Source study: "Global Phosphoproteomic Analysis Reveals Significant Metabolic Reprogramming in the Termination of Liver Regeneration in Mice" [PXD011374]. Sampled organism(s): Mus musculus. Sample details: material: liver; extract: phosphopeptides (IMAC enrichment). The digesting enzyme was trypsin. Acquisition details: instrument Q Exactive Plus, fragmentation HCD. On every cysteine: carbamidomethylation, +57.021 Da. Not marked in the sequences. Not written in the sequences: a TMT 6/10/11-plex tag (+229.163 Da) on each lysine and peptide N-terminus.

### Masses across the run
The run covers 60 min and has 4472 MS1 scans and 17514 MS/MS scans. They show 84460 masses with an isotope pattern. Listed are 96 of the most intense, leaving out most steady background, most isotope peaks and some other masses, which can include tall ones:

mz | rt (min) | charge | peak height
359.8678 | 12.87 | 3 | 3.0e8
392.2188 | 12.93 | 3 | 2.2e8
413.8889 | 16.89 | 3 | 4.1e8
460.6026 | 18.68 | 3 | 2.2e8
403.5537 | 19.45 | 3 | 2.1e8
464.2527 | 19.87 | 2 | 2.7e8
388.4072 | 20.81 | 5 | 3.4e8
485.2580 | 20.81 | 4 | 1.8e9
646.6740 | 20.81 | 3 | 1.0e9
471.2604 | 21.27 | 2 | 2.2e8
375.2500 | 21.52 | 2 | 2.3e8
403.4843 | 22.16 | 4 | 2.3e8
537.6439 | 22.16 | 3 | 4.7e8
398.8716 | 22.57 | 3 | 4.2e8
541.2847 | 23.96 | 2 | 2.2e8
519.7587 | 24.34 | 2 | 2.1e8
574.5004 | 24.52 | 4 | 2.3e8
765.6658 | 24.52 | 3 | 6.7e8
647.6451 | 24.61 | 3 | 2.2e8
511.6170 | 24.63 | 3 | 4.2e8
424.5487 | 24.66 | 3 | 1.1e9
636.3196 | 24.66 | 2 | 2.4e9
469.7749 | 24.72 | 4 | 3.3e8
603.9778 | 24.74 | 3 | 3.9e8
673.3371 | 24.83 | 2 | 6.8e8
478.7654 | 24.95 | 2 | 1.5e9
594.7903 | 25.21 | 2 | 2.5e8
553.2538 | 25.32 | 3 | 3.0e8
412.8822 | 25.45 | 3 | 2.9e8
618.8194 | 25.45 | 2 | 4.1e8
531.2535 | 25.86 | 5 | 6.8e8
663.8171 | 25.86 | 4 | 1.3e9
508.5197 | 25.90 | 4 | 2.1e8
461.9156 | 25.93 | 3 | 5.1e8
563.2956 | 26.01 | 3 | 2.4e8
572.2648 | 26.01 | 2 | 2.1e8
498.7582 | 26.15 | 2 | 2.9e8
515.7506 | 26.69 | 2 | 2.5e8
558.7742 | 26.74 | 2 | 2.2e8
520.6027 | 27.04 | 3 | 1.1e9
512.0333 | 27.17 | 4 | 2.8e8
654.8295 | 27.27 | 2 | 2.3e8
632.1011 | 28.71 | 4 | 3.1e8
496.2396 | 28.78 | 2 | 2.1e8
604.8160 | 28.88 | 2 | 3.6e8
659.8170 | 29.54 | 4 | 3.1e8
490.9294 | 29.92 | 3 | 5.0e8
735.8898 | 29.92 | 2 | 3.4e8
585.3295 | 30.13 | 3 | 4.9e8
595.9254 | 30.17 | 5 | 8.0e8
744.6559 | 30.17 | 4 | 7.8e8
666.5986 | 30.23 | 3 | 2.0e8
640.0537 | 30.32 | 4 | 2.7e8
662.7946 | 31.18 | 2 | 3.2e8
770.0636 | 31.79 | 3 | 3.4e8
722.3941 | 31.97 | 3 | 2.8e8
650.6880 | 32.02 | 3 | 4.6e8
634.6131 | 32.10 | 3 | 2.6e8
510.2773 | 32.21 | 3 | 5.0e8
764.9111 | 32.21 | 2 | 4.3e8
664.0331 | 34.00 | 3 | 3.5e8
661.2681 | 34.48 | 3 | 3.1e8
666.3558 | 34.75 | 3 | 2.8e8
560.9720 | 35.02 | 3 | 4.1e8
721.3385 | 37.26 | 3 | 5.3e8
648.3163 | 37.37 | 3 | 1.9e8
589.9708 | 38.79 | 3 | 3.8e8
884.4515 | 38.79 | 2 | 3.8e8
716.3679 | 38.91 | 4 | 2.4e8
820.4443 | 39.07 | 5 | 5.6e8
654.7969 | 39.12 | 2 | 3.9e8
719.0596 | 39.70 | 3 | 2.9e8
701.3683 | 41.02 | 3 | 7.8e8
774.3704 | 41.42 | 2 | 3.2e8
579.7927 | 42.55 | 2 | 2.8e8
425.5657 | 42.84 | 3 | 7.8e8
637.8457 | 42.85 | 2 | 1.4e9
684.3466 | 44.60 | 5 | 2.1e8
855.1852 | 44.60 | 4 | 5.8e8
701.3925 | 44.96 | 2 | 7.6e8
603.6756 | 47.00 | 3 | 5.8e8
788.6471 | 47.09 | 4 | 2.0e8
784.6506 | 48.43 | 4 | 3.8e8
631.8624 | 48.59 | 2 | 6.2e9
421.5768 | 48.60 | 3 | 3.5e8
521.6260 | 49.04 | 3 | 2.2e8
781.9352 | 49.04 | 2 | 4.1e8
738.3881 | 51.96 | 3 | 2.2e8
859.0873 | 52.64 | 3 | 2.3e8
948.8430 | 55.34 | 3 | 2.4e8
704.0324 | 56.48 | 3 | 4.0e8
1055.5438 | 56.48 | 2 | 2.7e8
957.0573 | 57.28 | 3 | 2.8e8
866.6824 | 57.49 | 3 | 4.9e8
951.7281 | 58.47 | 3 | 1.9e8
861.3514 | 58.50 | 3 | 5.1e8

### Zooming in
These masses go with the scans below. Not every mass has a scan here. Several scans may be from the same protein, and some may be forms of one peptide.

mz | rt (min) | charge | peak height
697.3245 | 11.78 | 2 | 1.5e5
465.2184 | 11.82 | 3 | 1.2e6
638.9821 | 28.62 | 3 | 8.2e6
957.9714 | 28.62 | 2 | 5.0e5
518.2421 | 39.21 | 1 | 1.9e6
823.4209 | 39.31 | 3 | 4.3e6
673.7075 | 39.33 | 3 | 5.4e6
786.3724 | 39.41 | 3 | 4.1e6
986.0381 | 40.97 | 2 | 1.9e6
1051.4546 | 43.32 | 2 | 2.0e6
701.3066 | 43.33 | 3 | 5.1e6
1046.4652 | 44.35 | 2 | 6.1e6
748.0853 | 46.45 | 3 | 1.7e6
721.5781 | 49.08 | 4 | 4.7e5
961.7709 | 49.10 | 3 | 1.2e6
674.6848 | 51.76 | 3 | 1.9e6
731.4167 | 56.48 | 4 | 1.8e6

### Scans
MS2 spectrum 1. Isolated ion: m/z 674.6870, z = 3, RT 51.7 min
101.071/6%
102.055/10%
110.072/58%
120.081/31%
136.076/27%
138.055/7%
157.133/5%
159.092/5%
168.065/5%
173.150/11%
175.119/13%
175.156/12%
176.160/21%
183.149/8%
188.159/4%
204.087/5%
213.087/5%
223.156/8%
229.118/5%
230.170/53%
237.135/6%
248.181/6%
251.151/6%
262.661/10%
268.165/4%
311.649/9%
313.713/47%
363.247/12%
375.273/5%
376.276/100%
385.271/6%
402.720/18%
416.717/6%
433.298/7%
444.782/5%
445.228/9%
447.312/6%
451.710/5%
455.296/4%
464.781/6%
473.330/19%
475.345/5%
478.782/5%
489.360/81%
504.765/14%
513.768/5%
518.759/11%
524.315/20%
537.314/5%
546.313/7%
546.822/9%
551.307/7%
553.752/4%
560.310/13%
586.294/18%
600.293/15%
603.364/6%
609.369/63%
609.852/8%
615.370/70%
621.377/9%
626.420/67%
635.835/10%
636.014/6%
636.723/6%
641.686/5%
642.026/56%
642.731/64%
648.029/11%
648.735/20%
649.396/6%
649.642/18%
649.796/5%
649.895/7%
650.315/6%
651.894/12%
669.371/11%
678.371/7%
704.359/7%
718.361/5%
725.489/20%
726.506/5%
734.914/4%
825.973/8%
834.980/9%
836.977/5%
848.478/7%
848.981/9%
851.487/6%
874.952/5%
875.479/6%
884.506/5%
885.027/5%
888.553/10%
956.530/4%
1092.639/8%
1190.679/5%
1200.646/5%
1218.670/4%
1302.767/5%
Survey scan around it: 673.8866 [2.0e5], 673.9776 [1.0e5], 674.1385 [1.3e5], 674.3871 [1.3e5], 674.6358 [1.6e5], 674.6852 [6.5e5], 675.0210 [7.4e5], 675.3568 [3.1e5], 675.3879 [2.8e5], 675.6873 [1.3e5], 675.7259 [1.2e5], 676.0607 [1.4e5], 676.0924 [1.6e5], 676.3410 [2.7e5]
Peak labels: 376.28: y1; 489.36: y2; 626.42: y3; 313.71: y3(2+); 725.49: y4; 363.25: y4(2+); 888.55: y5; 444.78: y5(2+); 1092.64: y7; 546.82: y7(2+); 603.36: y8(2+); 1302.77: y9; 651.89: y9(2+); 455.30: b2-H3PO4; 311.65: b3-H3PO4(2+); 416.72: b5-H3PO4(2+); 445.23: b6-H3PO4(2+); 518.76: b7-H3PO4(2+); 600.29: b8-H3PO4(2+); 718.36: b10-H3PO4(2+); 642.03: precursor-H3PO4(3+); 223.16: HL-CO internal; 237.14: VH internal; 251.15: HL internal; 268.17: PLG internal; 110.07: H immonium; 120.08: F immonium; 136.08: Y immonium; 230.17: cleaved tag
Possible identities: {"S(ph)RS(ph)PLGFYVHLK": 0.99}
From: RNA-binding protein 12B-A (Rbm12b1, Q80YR9) (or a close relative)

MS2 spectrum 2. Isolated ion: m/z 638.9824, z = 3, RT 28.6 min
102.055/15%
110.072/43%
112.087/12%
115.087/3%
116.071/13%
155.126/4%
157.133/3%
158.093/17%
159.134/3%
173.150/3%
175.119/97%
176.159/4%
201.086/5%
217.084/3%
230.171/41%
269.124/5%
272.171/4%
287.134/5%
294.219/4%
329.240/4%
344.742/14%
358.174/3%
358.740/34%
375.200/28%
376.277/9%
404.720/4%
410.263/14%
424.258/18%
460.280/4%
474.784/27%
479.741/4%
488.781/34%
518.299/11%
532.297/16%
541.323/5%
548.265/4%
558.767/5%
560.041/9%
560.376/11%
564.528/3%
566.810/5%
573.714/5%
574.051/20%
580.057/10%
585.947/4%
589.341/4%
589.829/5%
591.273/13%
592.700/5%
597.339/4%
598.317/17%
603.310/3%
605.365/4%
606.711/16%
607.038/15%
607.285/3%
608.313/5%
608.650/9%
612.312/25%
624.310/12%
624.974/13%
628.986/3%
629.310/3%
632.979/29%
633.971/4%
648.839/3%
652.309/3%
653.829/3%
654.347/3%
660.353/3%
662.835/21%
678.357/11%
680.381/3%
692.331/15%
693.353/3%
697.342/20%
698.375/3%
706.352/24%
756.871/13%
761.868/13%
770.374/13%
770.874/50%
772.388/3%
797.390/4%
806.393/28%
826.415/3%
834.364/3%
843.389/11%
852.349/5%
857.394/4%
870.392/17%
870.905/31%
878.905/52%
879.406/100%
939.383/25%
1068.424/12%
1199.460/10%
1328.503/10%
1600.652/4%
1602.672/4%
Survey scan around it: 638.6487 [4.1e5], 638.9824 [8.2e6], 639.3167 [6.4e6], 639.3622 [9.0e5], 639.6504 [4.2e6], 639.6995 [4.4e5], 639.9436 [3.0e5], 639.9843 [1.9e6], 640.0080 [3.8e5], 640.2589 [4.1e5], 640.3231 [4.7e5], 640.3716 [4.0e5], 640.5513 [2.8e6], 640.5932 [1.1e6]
Peak labels: 175.12: y1; 375.20: y3; 591.27: y5; 692.33: y6; 852.35: y7; 939.38: y8; 1068.42: y9; 1199.46: y10; 1328.50: y11; 294.22: b1(2+); 358.74: b2(2+); 424.26: b3(2+); 488.78: b4(2+); 532.30: b5(2+); 612.31: b6(2+); 662.84: b7(2+); 706.35: b8(2+); 770.87: b9(2+); 806.39: b10(2+); 870.91: b11(2+); 158.09: y1-NH3; 287.13: y2-NH3; 358.17: y3-NH3; 603.31: b6-H2O(2+); 653.83: b7-H2O(2+); 697.34: b8-H2O(2+); 761.87: b9-H2O(2+); 797.39: b10-H2O(2+); 632.98: precursor-H2O(3+); 201.09: EA internal; 217.08: ES internal; 102.06: E immonium; 112.09: R-NH3 immonium; 230.17: cleaved tag
Possible identities: {"KEMESCTSEAER": 0.99}
From: Proline dehydrogenase 1, mitochondrial (Prodh, Q9WU79)

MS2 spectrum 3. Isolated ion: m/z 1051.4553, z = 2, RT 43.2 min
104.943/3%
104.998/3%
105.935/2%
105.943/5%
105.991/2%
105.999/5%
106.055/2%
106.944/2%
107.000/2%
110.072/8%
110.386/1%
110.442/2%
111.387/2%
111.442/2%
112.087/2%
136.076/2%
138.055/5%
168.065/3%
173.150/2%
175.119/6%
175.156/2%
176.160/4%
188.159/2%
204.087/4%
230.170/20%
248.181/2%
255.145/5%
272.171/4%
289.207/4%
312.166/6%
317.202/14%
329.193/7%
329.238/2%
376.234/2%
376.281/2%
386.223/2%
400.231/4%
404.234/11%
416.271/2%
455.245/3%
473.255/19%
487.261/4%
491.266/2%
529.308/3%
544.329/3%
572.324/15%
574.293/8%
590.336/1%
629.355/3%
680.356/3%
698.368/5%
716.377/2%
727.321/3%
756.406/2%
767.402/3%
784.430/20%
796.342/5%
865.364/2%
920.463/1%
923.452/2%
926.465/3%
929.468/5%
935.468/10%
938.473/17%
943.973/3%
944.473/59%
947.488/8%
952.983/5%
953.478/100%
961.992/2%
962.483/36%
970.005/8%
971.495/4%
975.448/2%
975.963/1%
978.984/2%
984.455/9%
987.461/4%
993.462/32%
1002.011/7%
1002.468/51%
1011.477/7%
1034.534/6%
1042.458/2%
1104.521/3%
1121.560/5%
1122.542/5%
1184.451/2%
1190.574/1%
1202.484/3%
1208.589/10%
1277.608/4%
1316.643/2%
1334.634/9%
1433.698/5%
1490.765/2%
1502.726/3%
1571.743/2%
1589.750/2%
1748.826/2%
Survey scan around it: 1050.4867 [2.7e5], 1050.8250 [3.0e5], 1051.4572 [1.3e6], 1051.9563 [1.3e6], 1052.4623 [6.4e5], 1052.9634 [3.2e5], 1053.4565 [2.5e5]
Peak labels: 175.12: y1; 272.17: y2; 329.19: y3; 400.23: y4; 487.26: y5; 574.29: y6; 784.43: y8; 947.49: y9; 1034.53: y10; 1121.56: y11; 1208.59: y12; 317.20: b1; 404.23: b2; 727.32: b5; 255.15: y2-NH3; 312.17: y3-NH3; 767.40: y8-NH3; 1104.52: y11-NH3; 1190.57: y12-H2O; 1277.61: y13-H3PO4; 1334.63: y14-H3PO4; 1433.70: y15-H3PO4; 386.22: b2-H2O; 473.26: b3-H3PO4; 572.32: b4-H3PO4; 796.34: b6-H3PO4; 289.21: a1; 1002.47: precursor-H3PO4(2+); 1042.46: precursor-H2O(2+); 112.09: R-NH3 immonium; 136.08: Y immonium; 230.17: cleaved tag
Possible identities: {"SSS(ph)VGS(ph)SSSYPISSAGPR": 0.80, "SSS(ph)VGSS(ph)SSYPISSAGPR": 0.15}
Localization is not certain.
From: Plectin (Plec, Q9QXS1)

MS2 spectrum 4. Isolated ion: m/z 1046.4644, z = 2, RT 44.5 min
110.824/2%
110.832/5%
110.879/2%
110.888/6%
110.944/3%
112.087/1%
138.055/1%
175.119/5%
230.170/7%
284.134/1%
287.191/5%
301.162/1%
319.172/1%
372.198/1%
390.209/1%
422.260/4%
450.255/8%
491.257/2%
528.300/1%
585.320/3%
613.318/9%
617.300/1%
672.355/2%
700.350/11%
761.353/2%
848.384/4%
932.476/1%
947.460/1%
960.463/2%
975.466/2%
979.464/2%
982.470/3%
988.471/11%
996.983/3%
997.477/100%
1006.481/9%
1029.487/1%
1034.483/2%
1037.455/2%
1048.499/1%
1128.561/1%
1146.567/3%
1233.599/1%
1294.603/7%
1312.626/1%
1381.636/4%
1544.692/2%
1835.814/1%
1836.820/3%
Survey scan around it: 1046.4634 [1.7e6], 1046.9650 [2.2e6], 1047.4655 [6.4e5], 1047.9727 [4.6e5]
Peak labels: 175.12: y1; 319.17: y3; 390.21: y4; 491.26: y5; 287.19: b1; 450.26: b2; 613.32: b3; 700.35: b4; 960.46: b6; 1146.57: b8; 1233.60: b9; 301.16: y3-H2O; 372.20: y4-H2O; 617.30: y7-H2O; 761.35: y9-H3PO4; 848.38: y10-H3PO4; 947.46: y11-H3PO4; 1034.48: y12-H3PO4; 1294.60: y14-H3PO4; 1381.64: y15-H3PO4; 1544.69: y16-H3PO4; 1029.49: b7-H2O; 1128.56: b8-H2O; 422.26: a2; 585.32: a3; 672.36: a4; 932.48: a6; 997.48: precursor-H3PO4(2+); 1037.46: precursor-H2O(2+); 112.09: R-NH3 immonium; 230.17: cleaved tag
Possible identities: {"GYYSPYSVSGS(ph)GSTAGSR": 0.50, "GYYSPYSVSGSGS(ph)TAGSR": 0.45}
Localization is not certain.
From: Plectin (Plec, Q9QXS1)

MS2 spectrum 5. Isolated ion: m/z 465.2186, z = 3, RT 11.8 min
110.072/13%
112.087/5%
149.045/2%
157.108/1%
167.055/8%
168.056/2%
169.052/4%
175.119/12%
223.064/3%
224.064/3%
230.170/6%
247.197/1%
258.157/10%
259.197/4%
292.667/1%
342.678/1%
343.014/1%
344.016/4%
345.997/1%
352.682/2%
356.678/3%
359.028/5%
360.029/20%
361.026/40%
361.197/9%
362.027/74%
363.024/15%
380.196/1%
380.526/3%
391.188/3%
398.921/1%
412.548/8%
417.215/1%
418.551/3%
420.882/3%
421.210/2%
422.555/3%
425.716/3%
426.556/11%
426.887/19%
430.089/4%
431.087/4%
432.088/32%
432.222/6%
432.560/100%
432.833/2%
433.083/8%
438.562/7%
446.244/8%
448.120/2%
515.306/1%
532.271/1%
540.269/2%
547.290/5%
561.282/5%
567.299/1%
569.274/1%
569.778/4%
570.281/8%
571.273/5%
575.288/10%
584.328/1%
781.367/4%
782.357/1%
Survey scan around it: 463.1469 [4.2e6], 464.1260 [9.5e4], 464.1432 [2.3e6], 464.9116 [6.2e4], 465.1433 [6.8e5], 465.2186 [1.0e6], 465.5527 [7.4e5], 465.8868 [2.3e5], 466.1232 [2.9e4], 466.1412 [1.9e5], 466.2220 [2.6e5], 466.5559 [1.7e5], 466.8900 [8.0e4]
Peak labels: 175.12: y1; 515.31: y4; 258.16: y4(2+); 446.24: b2; 575.29: b3; 356.68: b4(2+); 157.11: y1-H2O; 584.33: y5-H3PO4; 292.67: y5-H3PO4(2+); 361.20: y6-H3PO4(2+); 425.72: y7-H3PO4(2+); 781.37: b5-H3PO4; 391.19: b5-H3PO4(2+); 561.28: b8-H3PO4(2+); 547.29: a3; 432.56: precursor-H3PO4(3+); 110.07: H immonium; 112.09: R-NH3 immonium; 230.17: cleaved tag
Possible identities: {"SEEHS(ph)PSRR": 0.98}
From: RNA-binding protein 12B-A (Rbm12b1, Q80YR9) (or a close relative)

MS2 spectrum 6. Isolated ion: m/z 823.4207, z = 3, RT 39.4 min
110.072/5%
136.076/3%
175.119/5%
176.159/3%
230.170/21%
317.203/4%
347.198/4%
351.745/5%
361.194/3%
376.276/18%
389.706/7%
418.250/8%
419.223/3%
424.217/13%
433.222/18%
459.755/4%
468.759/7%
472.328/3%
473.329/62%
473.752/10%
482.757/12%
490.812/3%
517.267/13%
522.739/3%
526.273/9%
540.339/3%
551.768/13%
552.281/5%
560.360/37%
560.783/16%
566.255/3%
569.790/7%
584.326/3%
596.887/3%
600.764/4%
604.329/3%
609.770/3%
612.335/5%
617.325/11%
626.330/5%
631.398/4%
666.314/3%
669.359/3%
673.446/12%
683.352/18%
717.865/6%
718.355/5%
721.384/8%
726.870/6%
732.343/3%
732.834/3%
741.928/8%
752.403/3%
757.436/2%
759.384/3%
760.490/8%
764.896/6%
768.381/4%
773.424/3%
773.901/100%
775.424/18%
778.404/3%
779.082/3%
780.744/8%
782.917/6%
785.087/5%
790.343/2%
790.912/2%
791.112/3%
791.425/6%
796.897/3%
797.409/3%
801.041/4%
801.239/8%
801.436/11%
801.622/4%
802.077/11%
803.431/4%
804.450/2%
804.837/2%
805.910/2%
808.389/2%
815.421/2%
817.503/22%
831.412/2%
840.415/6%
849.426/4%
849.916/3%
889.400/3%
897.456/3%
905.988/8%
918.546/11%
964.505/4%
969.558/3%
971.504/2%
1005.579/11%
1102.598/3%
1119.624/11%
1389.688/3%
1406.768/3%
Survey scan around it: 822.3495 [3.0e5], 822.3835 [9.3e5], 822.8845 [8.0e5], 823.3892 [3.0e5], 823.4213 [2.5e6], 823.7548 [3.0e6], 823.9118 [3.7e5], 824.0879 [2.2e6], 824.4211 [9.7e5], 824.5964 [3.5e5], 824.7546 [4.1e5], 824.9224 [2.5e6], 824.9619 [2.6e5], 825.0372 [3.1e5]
Peak labels: 376.28: y1; 473.33: y2; 560.36: y3; 673.45: y4; 817.50: y6; 918.55: y7; 1005.58: y8; 1119.62: y9; 1406.77: y12; 317.20: b1; 418.25: b2; 732.34: b12(2+); 1102.60: y9-NH3; 584.33: b4-H3PO4; 721.38: b5-H3PO4; 361.19: b5-H3PO4(2+); 778.40: b6-H3PO4; 389.71: b6-H3PO4(2+); 433.22: b7-H3PO4(2+); 964.51: b8-H3PO4; 482.76: b8-H3PO4(2+); 522.74: b8-H2O(2+); 526.27: b9-H3PO4(2+); 566.26: b9-H2O(2+); 569.79: b10-H3PO4(2+); 609.77: b10-H2O(2+); 626.33: b11-H3PO4(2+); 666.31: b11-H2O(2+); 683.35: b12-H3PO4(2+); 726.87: b13-H3PO4(2+); 805.91: b15-H3PO4(2+); 849.43: b16-H3PO4(2+); 889.40: b16-H2O(2+); 110.07: H immonium; 230.17: cleaved tag
Possible identities: {"STPS(ph)HGSVSSLNSTGSLSPK": 0.95}
From: Epidermal growth factor receptor substrate 15-like 1 (Eps15l1, Q60902)

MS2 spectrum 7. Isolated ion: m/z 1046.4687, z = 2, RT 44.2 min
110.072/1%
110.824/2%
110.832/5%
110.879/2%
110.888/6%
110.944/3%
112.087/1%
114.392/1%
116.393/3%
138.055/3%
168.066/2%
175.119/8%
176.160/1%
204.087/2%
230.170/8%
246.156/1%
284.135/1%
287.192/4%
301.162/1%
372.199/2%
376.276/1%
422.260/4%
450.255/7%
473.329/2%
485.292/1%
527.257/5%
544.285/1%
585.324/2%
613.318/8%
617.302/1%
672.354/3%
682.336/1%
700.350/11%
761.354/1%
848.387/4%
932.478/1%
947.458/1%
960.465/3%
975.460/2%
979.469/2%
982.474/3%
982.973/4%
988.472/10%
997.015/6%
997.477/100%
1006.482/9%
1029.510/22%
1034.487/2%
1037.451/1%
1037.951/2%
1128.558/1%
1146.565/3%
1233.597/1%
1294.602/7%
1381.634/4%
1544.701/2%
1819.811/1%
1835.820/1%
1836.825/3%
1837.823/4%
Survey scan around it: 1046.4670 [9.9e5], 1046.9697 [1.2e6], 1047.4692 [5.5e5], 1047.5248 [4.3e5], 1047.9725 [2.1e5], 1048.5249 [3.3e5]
Peak labels: 175.12: y1; 287.19: b1; 450.26: b2; 613.32: b3; 700.35: b4; 960.47: b6; 1146.57: b8; 1233.60: b9; 301.16: y3-H3PO4; 372.20: y4-H3PO4; 617.30: y7-H3PO4; 761.35: y9-H3PO4; 848.39: y10-H3PO4; 947.46: y11-H3PO4; 1034.49: y12-H3PO4; 1294.60: y14-H3PO4; 1381.63: y15-H3PO4; 1544.70: y16-H3PO4; 682.34: b4-H2O; 1128.56: b8-H2O; 422.26: a2; 585.32: a3; 672.35: a4; 932.48: a6; 997.48: precursor-H3PO4(2+); 1037.45: precursor-H2O(2+); 1037.95: precursor-NH3(2+); 112.09: R-NH3 immonium; 230.17: cleaved tag
Possible identities: {"GYYSPYSVSGSGSTAGS(ph)R": 0.75, "GYYSPYSVSGSGS(ph)TAGSR": 0.10, "GYYSPYSVSGS(ph)GSTAGSR": 0.10}
Localization is not certain.
From: Plectin (Plec, Q9QXS1)

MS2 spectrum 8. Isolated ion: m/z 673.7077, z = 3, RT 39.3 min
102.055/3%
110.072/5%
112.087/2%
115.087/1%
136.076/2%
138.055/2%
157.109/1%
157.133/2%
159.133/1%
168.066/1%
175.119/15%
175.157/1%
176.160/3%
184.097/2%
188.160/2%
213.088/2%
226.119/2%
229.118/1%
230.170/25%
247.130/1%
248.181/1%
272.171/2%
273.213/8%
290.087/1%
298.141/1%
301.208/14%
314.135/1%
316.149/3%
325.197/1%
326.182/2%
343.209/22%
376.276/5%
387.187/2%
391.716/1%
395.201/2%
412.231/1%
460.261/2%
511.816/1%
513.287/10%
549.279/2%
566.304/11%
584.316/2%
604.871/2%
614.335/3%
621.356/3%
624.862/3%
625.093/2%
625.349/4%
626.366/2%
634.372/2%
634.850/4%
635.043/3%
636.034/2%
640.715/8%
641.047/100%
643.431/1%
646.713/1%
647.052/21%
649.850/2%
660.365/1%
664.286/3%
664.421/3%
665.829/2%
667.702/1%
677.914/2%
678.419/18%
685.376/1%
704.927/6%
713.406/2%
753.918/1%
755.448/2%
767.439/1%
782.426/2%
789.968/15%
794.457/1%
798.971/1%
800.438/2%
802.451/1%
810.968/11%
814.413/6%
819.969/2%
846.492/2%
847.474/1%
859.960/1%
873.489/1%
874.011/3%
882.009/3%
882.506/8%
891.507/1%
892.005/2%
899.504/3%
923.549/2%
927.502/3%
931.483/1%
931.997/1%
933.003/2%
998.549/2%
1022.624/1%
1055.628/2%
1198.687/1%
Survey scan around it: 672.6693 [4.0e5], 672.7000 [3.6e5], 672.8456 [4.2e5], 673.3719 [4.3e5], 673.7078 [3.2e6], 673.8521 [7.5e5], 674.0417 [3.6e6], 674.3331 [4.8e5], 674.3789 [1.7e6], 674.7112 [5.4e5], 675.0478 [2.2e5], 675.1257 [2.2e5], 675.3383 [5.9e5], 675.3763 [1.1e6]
Peak labels: 175.12: y1; 343.21: y3; 664.29: y6; 753.92: y12(2+); 859.96: y14(2+); 301.21: b1; 513.29: b3; 614.34: b4; 713.41: b5; 800.44: b6; 899.50: b7; 678.42: b9(2+); 157.11: y1-H2O; 325.20: y3-H2O; 326.18: y3-NH3; 412.23: y4-H3PO4; 566.30: y6-H3PO4; 1022.62: y8-H3PO4; 511.82: y8-H3PO4(2+); 604.87: y10-H3PO4(2+); 704.93: y12-H3PO4(2+); 810.97: y14-H3PO4(2+); 782.43: b6-H2O; 789.97: b12-H3PO4(2+); 874.01: b14-H3PO4(2+); 273.21: a1; 641.05: precursor-H3PO4(3+); 667.70: precursor-H2O(3+); 213.09: PD internal; 298.14: DTV-H2O internal; 314.14: PDT internal; 316.15: DTV internal; 643.43: SVVK internal; 112.09: R-NH3 immonium; 230.17: cleaved tag
Possible identities: {"APDTVSVVKPGS(ph)PAR": 0.99}
From: RNA exonuclease 1 homolog (Rexo1, Q7TT28)

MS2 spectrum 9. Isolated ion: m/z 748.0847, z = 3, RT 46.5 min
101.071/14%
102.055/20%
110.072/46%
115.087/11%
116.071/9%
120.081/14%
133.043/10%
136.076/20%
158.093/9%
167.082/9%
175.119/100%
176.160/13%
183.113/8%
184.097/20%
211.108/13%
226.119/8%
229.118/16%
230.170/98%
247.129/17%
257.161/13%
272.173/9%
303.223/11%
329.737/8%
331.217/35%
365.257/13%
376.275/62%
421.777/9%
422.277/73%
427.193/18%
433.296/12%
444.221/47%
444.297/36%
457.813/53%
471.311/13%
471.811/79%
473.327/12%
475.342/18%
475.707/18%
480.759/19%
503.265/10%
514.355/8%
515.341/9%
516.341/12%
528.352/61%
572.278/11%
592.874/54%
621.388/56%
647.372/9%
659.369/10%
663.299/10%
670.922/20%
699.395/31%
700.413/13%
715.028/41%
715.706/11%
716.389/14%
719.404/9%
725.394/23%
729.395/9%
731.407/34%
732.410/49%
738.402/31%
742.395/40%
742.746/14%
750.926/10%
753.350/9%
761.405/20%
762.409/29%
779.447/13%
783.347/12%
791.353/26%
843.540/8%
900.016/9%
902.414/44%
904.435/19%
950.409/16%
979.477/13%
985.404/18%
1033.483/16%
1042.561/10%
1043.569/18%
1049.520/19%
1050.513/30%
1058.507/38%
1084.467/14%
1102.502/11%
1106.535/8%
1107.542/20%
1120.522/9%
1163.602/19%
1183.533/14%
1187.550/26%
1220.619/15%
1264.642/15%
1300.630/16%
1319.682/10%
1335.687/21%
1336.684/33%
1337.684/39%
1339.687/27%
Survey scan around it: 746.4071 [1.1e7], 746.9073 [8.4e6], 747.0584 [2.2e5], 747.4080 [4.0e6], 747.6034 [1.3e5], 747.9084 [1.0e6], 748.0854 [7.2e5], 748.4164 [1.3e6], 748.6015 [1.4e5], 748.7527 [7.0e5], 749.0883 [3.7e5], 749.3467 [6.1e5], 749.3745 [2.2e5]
Peak labels: 175.12: y1; 444.22: y4; 572.28: y5; 902.41: y8; 1058.51: y10; 1187.55: y11; 1300.63: y12; 329.74: b2(2+); 365.26: b3(2+); 843.54: b4; 422.28: b4(2+); 471.81: b5(2+); 528.35: b6(2+); 592.87: b7(2+); 621.39: b8(2+); 670.92: b9(2+); 750.93: b10(2+); 779.45: b11(2+); 900.02: b13(2+); 158.09: y1-NH3; 427.19: y4-NH3; 101.07: Q immonium; 102.06: E immonium; 133.04: C(cam) immonium; 230.17: cleaved tag
Possible identities: {"KAANVLEGVCGLQPGDR": 0.99}
From: Acyl-coenzyme A synthetase ACSM5, mitochondrial (Acsm5, Q8BGA8)

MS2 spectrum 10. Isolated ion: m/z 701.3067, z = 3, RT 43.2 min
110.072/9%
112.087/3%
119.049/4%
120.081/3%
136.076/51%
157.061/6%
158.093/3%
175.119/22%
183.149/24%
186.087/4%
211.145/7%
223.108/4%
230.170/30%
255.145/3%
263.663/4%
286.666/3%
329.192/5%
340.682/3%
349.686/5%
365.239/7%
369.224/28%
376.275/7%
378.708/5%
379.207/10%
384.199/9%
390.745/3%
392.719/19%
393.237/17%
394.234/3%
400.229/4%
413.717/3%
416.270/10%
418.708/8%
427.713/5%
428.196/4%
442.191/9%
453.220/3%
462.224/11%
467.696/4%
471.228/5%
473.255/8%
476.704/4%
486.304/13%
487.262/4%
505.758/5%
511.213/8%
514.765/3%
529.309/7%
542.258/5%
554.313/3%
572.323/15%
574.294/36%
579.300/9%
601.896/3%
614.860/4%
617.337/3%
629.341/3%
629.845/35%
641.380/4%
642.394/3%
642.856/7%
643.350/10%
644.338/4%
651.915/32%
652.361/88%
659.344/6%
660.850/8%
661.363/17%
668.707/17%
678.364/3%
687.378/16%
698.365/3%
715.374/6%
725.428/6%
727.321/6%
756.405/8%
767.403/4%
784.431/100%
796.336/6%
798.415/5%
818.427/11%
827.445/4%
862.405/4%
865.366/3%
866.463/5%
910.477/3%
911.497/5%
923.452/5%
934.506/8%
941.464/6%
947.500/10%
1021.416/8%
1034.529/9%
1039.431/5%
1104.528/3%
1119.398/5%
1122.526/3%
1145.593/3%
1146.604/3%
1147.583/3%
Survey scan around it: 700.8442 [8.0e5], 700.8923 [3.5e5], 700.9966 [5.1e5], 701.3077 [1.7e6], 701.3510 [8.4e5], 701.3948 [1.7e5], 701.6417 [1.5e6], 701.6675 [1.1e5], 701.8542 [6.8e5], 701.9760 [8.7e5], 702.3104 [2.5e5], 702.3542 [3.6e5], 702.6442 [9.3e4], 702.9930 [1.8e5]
Peak labels: 175.12: y1; 329.19: y3; 400.23: y4; 487.26: y5; 574.29: y6; 687.38: y7; 784.43: y8; 392.72: y8(2+); 947.50: y9; 1034.53: y10; 727.32: b5; 158.09: y1-NH3; 255.15: y2-NH3; 767.40: y8-NH3; 1104.53: y11-NH3; 473.26: b3-H3PO4; 572.32: b4-H3PO4; 629.34: b5-H3PO4; 796.34: b6-H3PO4; 112.09: R-NH3 immonium; 136.08: Y immonium; 230.17: cleaved tag
Possible identities: {"SSS(ph)VGS(ph)SSSYPISSAGPR": 0.30, "SS(ph)SVGS(ph)SSSYPISSAGPR": 0.25, "S(ph)SSVGS(ph)SSSYPISSAGPR": 0.15, "SSS(ph)VGSS(ph)SSYPISSAGPR": 0.10}
Localization is not certain.
From: Plectin (Plec, Q9QXS1)

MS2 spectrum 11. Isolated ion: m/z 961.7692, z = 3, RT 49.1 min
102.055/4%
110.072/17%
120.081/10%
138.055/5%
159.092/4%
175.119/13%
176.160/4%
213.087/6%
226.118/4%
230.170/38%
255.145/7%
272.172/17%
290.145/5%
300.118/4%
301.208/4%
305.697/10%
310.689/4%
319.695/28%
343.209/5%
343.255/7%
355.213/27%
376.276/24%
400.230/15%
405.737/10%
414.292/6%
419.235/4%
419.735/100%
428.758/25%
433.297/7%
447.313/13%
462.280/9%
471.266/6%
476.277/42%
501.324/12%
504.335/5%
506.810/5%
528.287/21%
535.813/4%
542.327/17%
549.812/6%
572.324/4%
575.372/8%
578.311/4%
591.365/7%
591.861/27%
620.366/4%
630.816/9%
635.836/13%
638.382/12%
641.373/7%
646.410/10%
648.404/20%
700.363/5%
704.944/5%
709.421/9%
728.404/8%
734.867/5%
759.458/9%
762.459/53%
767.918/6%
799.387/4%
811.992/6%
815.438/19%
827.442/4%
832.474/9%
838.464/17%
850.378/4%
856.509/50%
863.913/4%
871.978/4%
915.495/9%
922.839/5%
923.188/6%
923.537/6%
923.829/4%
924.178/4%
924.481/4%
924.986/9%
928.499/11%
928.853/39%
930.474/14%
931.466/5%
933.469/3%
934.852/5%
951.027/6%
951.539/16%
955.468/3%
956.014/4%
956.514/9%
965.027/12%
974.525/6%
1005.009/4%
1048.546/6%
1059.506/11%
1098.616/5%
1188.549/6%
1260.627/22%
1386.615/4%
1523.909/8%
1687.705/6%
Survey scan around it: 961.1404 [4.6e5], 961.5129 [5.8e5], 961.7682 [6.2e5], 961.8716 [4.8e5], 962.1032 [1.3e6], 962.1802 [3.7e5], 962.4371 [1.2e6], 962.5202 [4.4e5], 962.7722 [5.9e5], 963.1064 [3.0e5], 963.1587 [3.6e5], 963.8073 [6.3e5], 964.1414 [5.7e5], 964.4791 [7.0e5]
Peak labels: 175.12: y1; 272.17: y2; 343.21: y3; 400.23: y4; 471.27: y5; 528.29: y6; 641.37: y7; 728.40: y8; 815.44: y9; 1059.51: y11; 1188.55: y12; 301.21: b1; 414.29: b2; 501.32: b3; 638.38: b4; 319.70: b4(2+); 709.42: b5; 355.21: b5(2+); 838.46: b6; 419.74: b6(2+); 951.54: b7; 476.28: b7(2+); 1098.62: b8; 549.81: b8(2+); 635.84: b10(2+); 700.36: b11(2+); 255.15: y2-NH3; 1386.62: y14-H3PO4; 1687.71: y17-H3PO4; 620.37: b4-H2O; 310.69: b4-H2O(2+); 734.87: b12-H3PO4(2+); 799.39: b13-H3PO4(2+); 863.91: b14-H3PO4(2+); 226.12: GAP internal; 102.06: E immonium; 110.07: H immonium; 120.08: F immonium; 230.17: cleaved tag
Possible identities: {"ALSHAELFGDES(ph)EEEDSSLGAGAPR": 0.99}
From: RNA exonuclease 1 homolog (Rexo1, Q7TT28)

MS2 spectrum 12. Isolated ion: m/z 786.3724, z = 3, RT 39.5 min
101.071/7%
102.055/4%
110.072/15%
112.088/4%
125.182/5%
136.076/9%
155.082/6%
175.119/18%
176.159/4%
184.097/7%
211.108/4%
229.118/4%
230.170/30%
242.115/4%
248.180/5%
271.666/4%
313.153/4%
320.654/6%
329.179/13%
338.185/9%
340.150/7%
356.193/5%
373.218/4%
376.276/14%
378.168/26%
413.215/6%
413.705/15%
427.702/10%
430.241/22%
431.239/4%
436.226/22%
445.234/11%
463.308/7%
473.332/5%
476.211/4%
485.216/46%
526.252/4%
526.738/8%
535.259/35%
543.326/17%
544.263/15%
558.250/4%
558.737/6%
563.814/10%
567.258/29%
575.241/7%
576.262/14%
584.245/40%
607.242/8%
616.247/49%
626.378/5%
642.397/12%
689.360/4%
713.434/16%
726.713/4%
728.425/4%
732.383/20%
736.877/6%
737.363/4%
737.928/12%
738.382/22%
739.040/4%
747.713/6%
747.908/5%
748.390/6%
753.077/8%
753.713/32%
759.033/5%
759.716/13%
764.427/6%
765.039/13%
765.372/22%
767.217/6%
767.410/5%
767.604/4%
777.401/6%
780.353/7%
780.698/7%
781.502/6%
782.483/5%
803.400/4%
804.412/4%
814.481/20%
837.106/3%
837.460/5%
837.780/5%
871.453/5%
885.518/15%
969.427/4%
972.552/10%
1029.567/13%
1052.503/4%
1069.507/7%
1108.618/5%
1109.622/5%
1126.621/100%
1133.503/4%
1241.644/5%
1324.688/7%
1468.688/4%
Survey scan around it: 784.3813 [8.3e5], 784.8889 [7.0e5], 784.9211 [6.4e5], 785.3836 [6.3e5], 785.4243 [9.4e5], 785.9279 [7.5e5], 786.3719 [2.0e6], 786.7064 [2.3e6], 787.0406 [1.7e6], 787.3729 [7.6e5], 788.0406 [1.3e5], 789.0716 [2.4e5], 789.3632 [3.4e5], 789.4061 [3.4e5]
Peak labels: 175.12: y1; 373.22: y3; 430.24: y4; 543.33: y5; 642.40: y6; 713.43: y7; 814.48: y8; 885.52: y9; 972.55: y10; 1029.57: y11; 1126.62: y12; 563.81: y12(2+); 1241.64: y13; 320.65: b3(2+); 378.17: b4(2+); 427.70: b5(2+); 969.43: b6; 485.22: b6(2+); 558.74: b7(2+); 616.25: b8(2+); 356.19: y3-NH3; 413.22: y4-NH3; 1108.62: y12-H2O; 1324.69: y14-CH4SO; 271.67: b3-H3PO4(2+); 329.18: b4-H3PO4(2+); 871.45: b6-H3PO4; 436.23: b6-H3PO4(2+); 476.21: b6-H2O(2+); 1133.50: b8-H3PO4; 567.26: b8-H3PO4(2+); 607.24: b8-H2O(2+); 753.71: precursor-H3PO4(3+); 765.04: precursor-CH4SO(3+); 780.70: precursor-NH3(3+); 155.08: PG internal; 242.12: PGS internal; 313.15: PGSA internal; 112.09: R-NH3 immonium; 230.17: cleaved tag; 765.37: precursor-CH4SO(3+) M+1; 1109.62: y12-H2O M+1
Possible identities: {"SRS(ph)DVDM(ox)DPGSATAVLGPTR": 0.50, "S(ph)RSDVDM(ox)DPGSATAVLGPTR": 0.45}
Localization is not certain.
From: Isoform 5 of Rho guanine nucleotide exchange factor 1 (Arhgef1, Q61210-5) (or a close relative)

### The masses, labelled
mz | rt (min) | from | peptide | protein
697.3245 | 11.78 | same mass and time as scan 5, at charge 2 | SEEHS(ph)PSRR | Rbm12b1 (or a close relative)
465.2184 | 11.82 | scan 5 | SEEHS(ph)PSRR | Rbm12b1 (or a close relative)
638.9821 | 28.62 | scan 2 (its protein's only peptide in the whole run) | KEMESCTSEAER | Prodh (rests on one peptide)
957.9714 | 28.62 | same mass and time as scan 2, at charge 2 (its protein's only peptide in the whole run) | KEMESCTSEAER | Prodh (rests on one peptide)
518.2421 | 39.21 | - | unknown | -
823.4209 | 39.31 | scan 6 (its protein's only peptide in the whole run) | STPS(ph)HGSVSSLNSTGSLSPK | Eps15l1 (rests on one peptide)
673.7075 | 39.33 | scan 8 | APDTVSVVKPGS(ph)PAR | Rexo1
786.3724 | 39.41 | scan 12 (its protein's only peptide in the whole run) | SRS(ph)DVDM(ox)DPGSATAVLGPTR (site uncertain) | Arhgef1 (or a close relative) (rests on one peptide)
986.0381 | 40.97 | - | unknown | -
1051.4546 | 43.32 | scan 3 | SSS(ph)VGS(ph)SSSYPISSAGPR (site uncertain) | Plec
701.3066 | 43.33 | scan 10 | SSS(ph)VGS(ph)SSSYPISSAGPR (site uncertain) | Plec
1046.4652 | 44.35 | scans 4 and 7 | GYYSPYSVSGSGSTAGS(ph)R (site uncertain) | Plec
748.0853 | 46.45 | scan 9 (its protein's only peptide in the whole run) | KAANVLEGVCGLQPGDR | Acsm5 (rests on one peptide)
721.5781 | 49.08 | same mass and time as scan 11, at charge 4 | ALSHAELFGDES(ph)EEEDSSLGAGAPR | Rexo1
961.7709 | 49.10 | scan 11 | ALSHAELFGDES(ph)EEEDSSLGAGAPR | Rexo1
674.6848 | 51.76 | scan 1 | S(ph)RS(ph)PLGFYVHLK | Rbm12b1 (or a close relative)
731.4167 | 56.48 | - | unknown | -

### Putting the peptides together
- Scans 1 and 5: 2 peptides of RNA-binding protein 12B-A (Rbm12b1, Q80YR9). These scans cover residues 250-258 and 277-288 of its 836 residues. Each could also come from a close relative.
- Scans 3, 4, 7 and 10: 2 peptides of Plectin (Plec, Q9QXS1). These scans cover residues 4391-4408 and 4617-4634 of its 4691 residues.
- Scans 8 and 11: 2 peptides of RNA exonuclease 1 homolog (Rexo1, Q7TT28). These scans cover residues 342-356 and 503-527 of its 1213 residues.